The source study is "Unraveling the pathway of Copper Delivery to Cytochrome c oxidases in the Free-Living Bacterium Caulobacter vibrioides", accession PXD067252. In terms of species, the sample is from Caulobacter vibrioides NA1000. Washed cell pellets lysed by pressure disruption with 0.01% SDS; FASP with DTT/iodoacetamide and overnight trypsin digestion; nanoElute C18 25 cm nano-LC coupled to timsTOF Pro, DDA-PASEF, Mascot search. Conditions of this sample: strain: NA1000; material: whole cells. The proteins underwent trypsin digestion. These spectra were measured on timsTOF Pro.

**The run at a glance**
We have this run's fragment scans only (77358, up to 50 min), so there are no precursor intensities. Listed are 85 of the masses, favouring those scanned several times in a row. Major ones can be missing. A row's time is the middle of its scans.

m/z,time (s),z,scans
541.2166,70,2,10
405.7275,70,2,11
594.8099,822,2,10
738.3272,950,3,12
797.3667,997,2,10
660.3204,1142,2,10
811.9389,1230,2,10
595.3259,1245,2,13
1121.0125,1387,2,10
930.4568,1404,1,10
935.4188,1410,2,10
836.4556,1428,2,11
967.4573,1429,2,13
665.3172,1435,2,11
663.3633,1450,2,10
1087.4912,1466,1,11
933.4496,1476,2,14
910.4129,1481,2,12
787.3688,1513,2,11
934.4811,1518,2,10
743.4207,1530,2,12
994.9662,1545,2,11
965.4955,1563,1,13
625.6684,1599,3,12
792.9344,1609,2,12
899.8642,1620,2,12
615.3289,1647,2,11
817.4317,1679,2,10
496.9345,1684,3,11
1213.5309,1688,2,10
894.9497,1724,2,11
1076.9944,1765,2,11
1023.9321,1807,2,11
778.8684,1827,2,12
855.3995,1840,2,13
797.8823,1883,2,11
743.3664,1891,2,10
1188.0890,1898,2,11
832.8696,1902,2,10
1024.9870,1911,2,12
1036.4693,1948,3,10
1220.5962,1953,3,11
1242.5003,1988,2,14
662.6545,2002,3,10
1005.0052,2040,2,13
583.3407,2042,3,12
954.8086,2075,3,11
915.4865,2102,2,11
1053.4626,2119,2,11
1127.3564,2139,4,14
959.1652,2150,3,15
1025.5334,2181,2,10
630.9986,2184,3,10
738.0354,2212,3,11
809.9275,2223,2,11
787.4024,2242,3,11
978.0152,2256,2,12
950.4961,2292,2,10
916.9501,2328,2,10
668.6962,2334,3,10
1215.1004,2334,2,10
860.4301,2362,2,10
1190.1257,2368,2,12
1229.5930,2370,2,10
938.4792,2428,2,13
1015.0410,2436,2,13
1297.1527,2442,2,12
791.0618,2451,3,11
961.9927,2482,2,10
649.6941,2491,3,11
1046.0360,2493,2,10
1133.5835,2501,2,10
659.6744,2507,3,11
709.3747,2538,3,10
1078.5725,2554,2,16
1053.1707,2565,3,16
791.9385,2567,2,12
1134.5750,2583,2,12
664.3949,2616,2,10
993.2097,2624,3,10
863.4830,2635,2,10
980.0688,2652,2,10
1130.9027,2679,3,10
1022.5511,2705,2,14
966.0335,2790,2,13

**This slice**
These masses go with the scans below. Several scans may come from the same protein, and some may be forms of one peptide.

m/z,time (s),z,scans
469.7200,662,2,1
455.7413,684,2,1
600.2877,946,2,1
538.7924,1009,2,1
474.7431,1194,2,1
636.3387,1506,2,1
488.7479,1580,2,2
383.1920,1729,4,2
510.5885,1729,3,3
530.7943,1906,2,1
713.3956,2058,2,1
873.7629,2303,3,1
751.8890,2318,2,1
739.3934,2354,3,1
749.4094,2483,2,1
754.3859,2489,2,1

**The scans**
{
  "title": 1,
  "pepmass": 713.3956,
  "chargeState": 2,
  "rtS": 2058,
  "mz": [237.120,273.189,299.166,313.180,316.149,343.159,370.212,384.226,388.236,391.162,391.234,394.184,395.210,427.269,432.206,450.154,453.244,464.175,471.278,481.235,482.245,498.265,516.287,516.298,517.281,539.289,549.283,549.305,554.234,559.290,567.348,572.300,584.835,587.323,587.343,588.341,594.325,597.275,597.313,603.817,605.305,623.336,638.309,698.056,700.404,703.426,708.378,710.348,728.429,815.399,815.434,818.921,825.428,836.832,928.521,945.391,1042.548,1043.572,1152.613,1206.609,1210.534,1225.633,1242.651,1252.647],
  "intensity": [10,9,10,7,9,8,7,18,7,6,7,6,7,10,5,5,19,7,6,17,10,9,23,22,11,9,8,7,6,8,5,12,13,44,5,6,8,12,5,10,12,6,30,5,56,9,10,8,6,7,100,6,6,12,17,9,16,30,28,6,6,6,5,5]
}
Rank 1: ALAQNLDLAQAAAR
Posterior probability: 0.99
Explained peaks:
388.236,y4
516.287,y5
587.323,y6
700.404,y7
815.434,y8
928.521,y9
1042.548,y10
384.226,b4
498.265,b5
1152.613,y11-H2O
481.235,b5-NH3
594.325,b6-NH3
708.378,b7-H2O
343.159,int NLD

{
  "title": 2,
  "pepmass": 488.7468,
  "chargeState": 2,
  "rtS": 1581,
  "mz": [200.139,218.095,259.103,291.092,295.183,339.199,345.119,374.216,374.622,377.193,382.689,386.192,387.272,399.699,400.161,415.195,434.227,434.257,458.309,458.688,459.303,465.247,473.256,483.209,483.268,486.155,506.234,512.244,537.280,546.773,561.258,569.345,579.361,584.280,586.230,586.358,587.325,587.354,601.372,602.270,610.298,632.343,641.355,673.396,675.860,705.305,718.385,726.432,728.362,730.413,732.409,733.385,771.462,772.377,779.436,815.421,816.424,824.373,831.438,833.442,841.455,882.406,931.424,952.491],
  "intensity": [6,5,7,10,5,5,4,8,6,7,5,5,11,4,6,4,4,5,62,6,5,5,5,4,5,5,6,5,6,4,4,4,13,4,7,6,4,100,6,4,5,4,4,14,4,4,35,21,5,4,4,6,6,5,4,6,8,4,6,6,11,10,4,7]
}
Rank 1: GSNMEALVR
Posterior probability: 0.99
Explained peaks:
387.272,y3
458.309,y4
587.354,y5
718.385,y6
259.103,b3
569.345,y5-H2O
815.421,y7-NH3

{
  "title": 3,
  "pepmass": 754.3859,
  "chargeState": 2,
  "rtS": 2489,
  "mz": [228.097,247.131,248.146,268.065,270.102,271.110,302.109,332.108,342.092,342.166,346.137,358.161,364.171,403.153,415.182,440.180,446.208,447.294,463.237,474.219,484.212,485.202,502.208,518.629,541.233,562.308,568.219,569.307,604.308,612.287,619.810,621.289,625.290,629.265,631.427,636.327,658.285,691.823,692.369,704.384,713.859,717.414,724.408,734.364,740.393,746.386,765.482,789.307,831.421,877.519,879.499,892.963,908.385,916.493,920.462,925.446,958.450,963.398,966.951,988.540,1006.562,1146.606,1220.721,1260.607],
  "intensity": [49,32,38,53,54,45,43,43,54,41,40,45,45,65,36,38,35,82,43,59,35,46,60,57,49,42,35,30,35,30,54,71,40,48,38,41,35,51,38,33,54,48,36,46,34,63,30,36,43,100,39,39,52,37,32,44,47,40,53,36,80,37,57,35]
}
Rank 1: ASEDVENAFVSLVK
Posterior probability: 0.90
Explained peaks:
877.519,y8
1006.562,y9
403.153,b4
502.208,b5
963.398,b9
988.540,y9-H2O
484.212,b5-H2O
474.219,a5

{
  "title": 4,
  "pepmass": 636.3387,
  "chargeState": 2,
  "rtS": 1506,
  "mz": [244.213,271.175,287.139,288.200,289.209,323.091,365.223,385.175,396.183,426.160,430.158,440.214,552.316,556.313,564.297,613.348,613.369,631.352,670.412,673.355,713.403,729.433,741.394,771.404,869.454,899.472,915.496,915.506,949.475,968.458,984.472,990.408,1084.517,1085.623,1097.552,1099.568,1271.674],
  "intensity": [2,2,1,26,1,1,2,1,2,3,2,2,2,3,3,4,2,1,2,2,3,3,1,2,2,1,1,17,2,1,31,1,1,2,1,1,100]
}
Rank 1: GIADGEVARDIR
Posterior probability: 0.90
Explained peaks:
288.200,y2
729.433,y6
365.223,y6²⁺
915.496,y8
869.454,b9
984.472,b10
1097.552,b11
271.175,y2-NH3
613.348,y5-NH3
1084.517,y10-NH3
396.183,b5-H2O

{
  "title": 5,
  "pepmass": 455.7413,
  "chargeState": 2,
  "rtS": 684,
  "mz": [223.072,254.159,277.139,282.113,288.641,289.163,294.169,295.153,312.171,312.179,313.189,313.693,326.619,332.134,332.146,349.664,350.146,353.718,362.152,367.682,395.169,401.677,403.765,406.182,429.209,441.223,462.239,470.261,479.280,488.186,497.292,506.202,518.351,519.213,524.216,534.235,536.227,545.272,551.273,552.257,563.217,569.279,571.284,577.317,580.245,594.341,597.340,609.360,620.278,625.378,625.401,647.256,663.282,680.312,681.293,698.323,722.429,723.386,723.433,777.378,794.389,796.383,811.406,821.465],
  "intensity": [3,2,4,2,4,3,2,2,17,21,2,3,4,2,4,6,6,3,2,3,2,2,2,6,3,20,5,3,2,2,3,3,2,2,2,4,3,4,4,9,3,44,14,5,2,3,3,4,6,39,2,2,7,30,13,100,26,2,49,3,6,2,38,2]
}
Rank 1: VLEQEHR
Posterior probability: 0.99
Explained peaks:
312.179,y2
441.223,y3
569.279,y4
698.323,y5
349.664,y5²⁺
811.406,y6
470.261,b4
294.169,y2-H2O
295.153,y2-NH3
551.273,y4-H2O
552.257,y4-NH3
680.312,y5-H2O
681.293,y5-NH3
395.169,int QEH

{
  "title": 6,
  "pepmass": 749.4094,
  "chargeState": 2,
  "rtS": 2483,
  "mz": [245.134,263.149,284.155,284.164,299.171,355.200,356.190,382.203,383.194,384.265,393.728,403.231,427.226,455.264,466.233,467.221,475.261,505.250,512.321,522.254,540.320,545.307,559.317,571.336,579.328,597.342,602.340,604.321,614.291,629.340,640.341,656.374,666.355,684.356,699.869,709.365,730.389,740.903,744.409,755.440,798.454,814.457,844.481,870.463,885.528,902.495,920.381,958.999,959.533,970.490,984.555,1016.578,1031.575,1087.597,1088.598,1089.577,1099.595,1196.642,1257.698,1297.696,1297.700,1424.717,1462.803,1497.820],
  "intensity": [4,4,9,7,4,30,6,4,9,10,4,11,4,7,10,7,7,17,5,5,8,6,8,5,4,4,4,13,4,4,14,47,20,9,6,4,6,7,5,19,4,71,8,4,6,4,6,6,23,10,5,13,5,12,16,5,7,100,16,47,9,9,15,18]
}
Rank 1: VTTPDGLPLVGWSR
Posterior probability: 0.99
Explained peaks:
505.250,y4
604.321,y5
814.457,y7
984.555,y9
1099.595,y10
1196.642,y11
1297.696,y12
699.869,y13²⁺
684.356,b7
455.264,y8-H2O²⁺
640.341,y12-H2O²⁺
284.164,b3-H2O
666.355,b7-H2O
740.903,p-NH3²⁺
383.194,int PDGL
Further peaks fit a co-eluting peptide: IQGIGAGFVPGVLDR, 2+, precursor 749.92. Ions: b3 299.171, y3 403.231, y5 559.317, y6 656.374, b8 744.409, y7 755.440, y9 959.533, y13 1257.698

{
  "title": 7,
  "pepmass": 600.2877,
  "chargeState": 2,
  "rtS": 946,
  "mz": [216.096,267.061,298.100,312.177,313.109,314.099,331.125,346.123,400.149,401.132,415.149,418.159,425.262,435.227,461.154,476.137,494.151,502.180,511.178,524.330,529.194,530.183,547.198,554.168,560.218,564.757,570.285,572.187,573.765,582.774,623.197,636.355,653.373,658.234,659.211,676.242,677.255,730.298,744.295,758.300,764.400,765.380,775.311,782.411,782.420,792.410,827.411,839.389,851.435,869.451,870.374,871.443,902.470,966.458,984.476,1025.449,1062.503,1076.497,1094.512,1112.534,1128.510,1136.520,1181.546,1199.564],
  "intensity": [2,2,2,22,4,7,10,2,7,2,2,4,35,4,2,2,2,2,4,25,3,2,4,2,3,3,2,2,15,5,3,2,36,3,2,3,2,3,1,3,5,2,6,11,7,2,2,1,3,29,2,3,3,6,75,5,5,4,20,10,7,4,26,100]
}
Rank 1: SQDSEEVIHR
Posterior probability: 0.99
Explained peaks:
312.177,y2
425.262,y3
524.330,y4
653.373,y5
782.411,y6
869.451,y7
435.227,y7²⁺
984.476,y8
1112.534,y9
216.096,b2
331.125,b3
418.159,b4
547.198,b5
676.242,b6
775.311,b7
1025.449,b9
764.400,y6-H2O
851.435,y7-H2O
966.458,y8-H2O
314.099,b3-NH3
400.149,b4-H2O
401.132,b4-NH3
529.194,b5-H2O
658.234,b6-H2O
659.211,b6-NH3
1199.564,p
346.123,int SEE
461.154,int DSEE

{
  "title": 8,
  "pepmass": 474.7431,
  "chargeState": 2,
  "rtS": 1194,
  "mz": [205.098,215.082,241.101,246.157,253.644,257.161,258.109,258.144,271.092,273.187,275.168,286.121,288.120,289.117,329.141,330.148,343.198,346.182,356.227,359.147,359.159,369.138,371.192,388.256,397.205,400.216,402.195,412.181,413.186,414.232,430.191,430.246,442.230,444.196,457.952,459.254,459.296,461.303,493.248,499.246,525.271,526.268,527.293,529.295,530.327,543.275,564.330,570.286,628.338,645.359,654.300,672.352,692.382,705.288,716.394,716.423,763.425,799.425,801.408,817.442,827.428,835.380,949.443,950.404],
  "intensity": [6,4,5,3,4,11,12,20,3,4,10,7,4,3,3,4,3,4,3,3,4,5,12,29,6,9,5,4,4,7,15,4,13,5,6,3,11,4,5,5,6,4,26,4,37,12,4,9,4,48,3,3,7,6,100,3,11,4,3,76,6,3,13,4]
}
Rank 1: MTADAALQK
Posterior probability: 0.99
Explained peaks:
275.168,y2
388.256,y3
459.296,y4
530.327,y5
645.359,y6
716.394,y7
817.442,y8
257.161,y2-H2O
258.144,y2-NH3
628.338,y6-NH3
799.425,y8-H2O
400.216,y8-H2O²⁺
215.082,b2-H2O
286.121,b3-H2O
205.098,a2
258.109,int ADA
288.120,int TAD
359.159,int TADA
371.192,int DAAL

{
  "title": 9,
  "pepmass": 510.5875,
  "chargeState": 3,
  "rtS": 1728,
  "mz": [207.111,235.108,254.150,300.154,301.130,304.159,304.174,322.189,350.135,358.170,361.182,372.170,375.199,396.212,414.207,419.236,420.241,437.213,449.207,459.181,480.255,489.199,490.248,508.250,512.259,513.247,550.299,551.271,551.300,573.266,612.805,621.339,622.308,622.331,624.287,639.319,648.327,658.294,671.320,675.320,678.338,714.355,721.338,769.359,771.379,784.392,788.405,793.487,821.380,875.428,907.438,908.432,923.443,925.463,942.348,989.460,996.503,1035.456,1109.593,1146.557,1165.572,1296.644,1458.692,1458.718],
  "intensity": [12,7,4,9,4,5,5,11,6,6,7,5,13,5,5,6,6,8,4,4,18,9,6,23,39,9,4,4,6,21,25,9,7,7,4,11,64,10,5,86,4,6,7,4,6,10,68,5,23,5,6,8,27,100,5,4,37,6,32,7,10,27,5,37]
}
Rank 1: AYADLAHIYHAER
Posterior probability: 0.99
Explained peaks:
304.159,y2
375.199,y3
512.259,y4
675.320,y5
788.405,y6
925.463,y7
996.503,y8
1109.593,y9
612.805,y10²⁺
648.327,y11²⁺
1458.718,y12
235.108,b2
358.170,y3-NH3
658.294,y5-NH3
771.379,y6-NH3
908.432,y7-NH3
490.248,y8-NH3²⁺
639.319,y11-H2O²⁺
721.338,y12-NH3²⁺
207.111,a2
300.154,int ADL
301.130,int YH
322.189,int LAH
350.135,int YAD
372.170,int YHA
437.213,int DLAH
551.271,int HIYH

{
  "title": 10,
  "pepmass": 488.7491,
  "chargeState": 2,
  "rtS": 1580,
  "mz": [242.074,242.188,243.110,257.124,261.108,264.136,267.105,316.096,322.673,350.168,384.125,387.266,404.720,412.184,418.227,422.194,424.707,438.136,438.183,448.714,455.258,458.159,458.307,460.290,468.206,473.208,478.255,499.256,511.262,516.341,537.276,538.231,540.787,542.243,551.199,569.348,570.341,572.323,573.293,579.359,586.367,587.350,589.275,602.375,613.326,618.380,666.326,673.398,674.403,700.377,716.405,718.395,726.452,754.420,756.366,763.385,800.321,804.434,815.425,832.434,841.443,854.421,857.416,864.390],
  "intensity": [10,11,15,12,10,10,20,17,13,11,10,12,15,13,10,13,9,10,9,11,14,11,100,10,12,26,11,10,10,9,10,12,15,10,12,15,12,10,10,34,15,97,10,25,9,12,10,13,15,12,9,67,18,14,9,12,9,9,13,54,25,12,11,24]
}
Same precursor as scan 2 and at about the same time. Shared peaks include that scan's y3, y4, y5 and y6.
Rank 1: GSNMEALVR
Posterior probability: 0.99
Explained peaks:
387.266,y3
458.307,y4
587.350,y5
718.395,y6
832.434,y7
569.348,y5-H2O
700.377,y6-H2O
242.074,b3-NH3

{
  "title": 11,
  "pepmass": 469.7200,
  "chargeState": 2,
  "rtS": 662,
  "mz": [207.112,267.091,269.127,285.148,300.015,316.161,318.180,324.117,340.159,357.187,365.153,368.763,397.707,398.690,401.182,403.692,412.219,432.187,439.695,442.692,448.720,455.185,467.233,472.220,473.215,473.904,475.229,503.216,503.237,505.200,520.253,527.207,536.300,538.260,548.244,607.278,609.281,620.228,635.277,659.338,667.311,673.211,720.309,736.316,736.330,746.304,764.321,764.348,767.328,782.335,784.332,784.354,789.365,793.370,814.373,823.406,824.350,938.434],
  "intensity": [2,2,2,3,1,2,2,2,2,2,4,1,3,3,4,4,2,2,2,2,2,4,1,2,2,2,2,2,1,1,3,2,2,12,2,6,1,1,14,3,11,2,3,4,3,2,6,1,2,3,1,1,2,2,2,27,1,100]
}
Rank 1: DREAYER
Posterior probability: 0.99
Explained peaks:
467.233,y3
538.260,y4
667.311,y5
823.406,y6
401.182,b3
472.220,b4
635.277,b5
764.321,b6
520.253,y4-H2O
403.692,y6-NH3²⁺
455.185,b4-NH3
746.304,b6-H2O
736.330,a6
938.434,p
357.187,int REA

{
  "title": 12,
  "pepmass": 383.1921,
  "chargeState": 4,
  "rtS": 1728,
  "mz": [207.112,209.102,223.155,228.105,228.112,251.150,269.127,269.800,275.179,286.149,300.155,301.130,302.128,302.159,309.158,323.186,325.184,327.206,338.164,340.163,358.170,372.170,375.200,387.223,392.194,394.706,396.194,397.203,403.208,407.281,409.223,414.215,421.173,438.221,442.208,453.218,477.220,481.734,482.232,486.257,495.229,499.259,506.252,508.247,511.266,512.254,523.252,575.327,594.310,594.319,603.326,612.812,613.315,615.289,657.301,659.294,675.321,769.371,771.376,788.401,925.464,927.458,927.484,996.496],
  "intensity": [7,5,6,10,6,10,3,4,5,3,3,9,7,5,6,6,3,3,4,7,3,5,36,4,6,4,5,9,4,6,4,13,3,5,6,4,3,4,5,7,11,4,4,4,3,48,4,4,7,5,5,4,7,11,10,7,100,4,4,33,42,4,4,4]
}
Same neutral mass as scan 9, in a different charge state and at about the same time. The peaks in common include that scan's y3, y4, y5, y6, y7, y8 and y10²⁺.
Rank 1: AYADLAHIYHAER
Posterior probability: 0.99
Explained peaks:
375.200,y3
512.254,y4
675.321,y5
338.164,y5²⁺
788.401,y6
394.706,y6²⁺
925.464,y7
309.158,y7³⁺
996.496,y8
612.812,y10²⁺
421.173,b4
286.149,y2-H2O
358.170,y3-NH3
495.229,y4-NH3
657.301,y5-H2O
771.376,y6-NH3
207.112,a2
209.102,int AH
223.155,int HI-CO
251.150,int HI
300.155,int ADL
301.130,int YH
414.215,int HIY

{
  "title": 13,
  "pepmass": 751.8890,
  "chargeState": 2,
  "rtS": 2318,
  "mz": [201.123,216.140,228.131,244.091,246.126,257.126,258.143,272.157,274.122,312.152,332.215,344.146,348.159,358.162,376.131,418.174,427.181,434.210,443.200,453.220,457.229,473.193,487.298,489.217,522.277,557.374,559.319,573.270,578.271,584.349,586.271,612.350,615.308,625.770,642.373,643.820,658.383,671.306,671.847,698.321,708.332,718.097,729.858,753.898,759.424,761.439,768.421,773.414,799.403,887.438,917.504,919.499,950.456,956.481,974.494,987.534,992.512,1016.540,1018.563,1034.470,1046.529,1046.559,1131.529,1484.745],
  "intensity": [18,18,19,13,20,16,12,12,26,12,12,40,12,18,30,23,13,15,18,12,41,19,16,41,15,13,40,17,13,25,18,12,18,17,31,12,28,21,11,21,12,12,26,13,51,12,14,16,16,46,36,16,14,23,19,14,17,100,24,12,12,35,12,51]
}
Rank 1: DLDLESATVEVGVR
Posterior probability: 0.90
Explained peaks:
559.319,y5
658.383,y6
917.504,y9
344.146,b3
457.229,b4
586.271,b5
201.123,a2
358.162,int DLE

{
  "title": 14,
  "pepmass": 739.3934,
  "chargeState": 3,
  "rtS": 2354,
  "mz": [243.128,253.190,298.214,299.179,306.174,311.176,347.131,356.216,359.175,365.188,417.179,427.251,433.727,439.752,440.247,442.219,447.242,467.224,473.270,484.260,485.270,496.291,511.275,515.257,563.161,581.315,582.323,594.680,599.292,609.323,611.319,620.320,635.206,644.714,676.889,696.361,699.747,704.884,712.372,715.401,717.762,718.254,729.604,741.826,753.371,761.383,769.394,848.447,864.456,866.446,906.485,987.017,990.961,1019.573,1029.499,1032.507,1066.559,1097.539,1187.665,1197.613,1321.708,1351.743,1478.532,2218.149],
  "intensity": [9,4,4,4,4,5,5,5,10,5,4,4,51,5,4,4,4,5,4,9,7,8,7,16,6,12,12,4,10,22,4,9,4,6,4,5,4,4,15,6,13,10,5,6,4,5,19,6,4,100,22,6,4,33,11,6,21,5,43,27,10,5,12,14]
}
Rank 1: MLNIHPSLLPAYPGLDTHAR
Posterior probability: 0.99
Explained peaks:
484.260,y4
599.292,y5
712.372,y6
769.394,y7
866.446,y8
433.727,y8²⁺
1029.499,y9
515.257,y9²⁺
1197.613,y11
359.175,b3
609.323,b5
906.485,b8
1019.573,b9
1187.665,b11
848.447,y8-H2O
864.456,y16-NH3²⁺
715.401,b13-H2O²⁺
467.224,int LDTH

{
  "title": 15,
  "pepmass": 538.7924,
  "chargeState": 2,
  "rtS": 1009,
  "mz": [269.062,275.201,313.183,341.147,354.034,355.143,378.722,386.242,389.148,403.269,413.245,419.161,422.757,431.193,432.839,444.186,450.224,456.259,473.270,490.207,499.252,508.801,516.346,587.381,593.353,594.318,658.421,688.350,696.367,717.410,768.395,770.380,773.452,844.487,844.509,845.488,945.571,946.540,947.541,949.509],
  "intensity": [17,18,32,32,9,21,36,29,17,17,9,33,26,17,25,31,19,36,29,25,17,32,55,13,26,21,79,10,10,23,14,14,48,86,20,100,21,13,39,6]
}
Relative to scan 8, this peptide measures about 128.10 Da heavier. Moved by the same mass: scan 8's y2 to 403.269 (y3 here), y3 to 516.346 (y4 here), y4 to 587.381 (y5 here), y5 to 658.421 (y6 here), y6 to 773.452 (y7 here).
Rank 1: MTADAALQKK
Posterior probability: 0.99
Explained peaks:
403.269,y3
516.346,y4
587.381,y5
658.421,y6
773.452,y7
844.487,y8
473.270,y9²⁺
419.161,b4
386.242,y3-NH3
378.722,y7-NH3²⁺

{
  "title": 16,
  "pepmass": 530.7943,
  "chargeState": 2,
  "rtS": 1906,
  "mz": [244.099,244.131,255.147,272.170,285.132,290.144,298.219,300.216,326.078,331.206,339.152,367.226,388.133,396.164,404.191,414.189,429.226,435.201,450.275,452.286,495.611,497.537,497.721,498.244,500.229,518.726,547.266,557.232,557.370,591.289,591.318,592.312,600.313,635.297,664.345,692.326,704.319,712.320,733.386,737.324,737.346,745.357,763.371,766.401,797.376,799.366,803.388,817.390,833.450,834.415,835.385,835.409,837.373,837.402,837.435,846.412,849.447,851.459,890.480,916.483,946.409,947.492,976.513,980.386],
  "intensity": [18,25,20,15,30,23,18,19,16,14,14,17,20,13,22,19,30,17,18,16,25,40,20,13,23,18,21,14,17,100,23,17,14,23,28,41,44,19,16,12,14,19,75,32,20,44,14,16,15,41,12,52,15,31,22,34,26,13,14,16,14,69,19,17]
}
Rank 1: LLAATPGFDR
Posterior probability: 0.99
Explained peaks:
290.144,y2
591.289,y5
692.326,y6
763.371,y7
834.415,y8
947.492,y9
745.357,y7-H2O
817.390,y8-NH3
452.286,b5-H2O
244.131,int AAT

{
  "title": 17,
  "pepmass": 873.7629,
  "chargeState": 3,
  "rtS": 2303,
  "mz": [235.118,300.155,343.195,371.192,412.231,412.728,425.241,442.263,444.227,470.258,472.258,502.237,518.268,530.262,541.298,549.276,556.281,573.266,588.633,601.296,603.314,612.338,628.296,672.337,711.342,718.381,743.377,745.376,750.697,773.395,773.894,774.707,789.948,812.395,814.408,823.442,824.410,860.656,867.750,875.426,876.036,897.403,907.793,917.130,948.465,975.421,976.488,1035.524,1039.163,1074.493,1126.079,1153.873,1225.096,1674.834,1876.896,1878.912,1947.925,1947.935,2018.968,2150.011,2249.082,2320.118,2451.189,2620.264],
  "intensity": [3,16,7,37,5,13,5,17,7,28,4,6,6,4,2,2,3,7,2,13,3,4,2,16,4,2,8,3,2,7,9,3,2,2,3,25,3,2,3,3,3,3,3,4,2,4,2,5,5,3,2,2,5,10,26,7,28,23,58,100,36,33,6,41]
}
Rank 1: VAEAVMAAMAEPHIYPDPHSDVLR
Posterior probability: 0.99
Explained peaks:
823.442,y7
412.231,y7²⁺
1035.524,y9
518.268,y9²⁺
773.395,y13²⁺
1674.834,y14
1876.896,y16
1947.935,y17
2018.968,y18
2150.011,y19
2249.082,y20
2320.118,y21
1225.096,y22²⁺
300.155,b3
371.192,b4
470.258,b5
601.296,b6
672.337,b7
743.377,b8
1074.493,b11
711.342,b14²⁺
343.195,a4
442.263,a5
867.750,p-H2O³⁺
235.118,int PH
773.894,y13²⁺ iso1

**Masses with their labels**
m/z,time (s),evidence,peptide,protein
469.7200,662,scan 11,DREAYER,purN
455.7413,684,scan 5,VLEQEHR,purN
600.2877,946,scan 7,SQDSEEVIHR,gmk
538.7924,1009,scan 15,MTADAALQKK,Uncharacterized protein (A0A0H3CAX9)
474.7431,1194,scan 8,MTADAALQK,Uncharacterized protein (A0A0H3CAX9)
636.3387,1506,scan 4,GIADGEVARDIR,Conserved hypothetical cytosolic protein (A0A0H3CET9)
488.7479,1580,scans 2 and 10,GSNMEALVR,purN
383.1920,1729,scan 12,AYADLAHIYHAER,gmk
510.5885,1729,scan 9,AYADLAHIYHAER,gmk
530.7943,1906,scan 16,LLAATPGFDR,Outer membrane efflux protein (A0A0H3C7L5)
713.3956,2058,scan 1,ALAQNLDLAQAAAR,Outer membrane efflux protein (A0A0H3C7L5)
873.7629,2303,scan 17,VAEAVMAAMAEPHIYPDPHSDVLR,hisC2
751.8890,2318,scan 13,DLDLESATVEVGVR,DadA-related amino acid oxidase (A0A0H3C908)
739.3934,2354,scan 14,MLNIHPSLLPAYPGLDTHAR,purN
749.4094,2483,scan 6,VTTPDGLPLVGWSR,DadA-related amino acid oxidase (A0A0H3C908)
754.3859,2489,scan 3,ASEDVENAFVSLVK,Outer membrane efflux protein (A0A0H3C7L5)

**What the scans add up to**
- Scans 1, 3 and 16: 3 peptides of Outer membrane efflux protein (CCNA_01863, A0A0H3C7L5). These scans cover residues 73-86, 125-134 and 390-403 of its 478 residues.
- Scans 2, 5, 10, 11 and 14: 4 peptides of Phosphoribosylglycinamide formyltransferase (purN, A0A0H3C8S7). These scans cover residues 15-23, 68-74, 109-128 and 174-180 of its 193 residues.
- Scans 6 and 13: 2 peptides of DadA-related amino acid oxidase (CCNA_02414, A0A0H3C908). These scans cover residues 260-287 of its 338 residues.
- Scans 7, 9 and 12: 2 peptides of Guanylate kinase (gmk, Q9A7N9). These scans cover residues 144-153 and 180-192 of its 213 residues.
- Scans 8 and 15: 2 peptides of Uncharacterized protein (CCNA_02026, A0A0H3CAX9). These scans cover residues 1-10 of its 74 residues.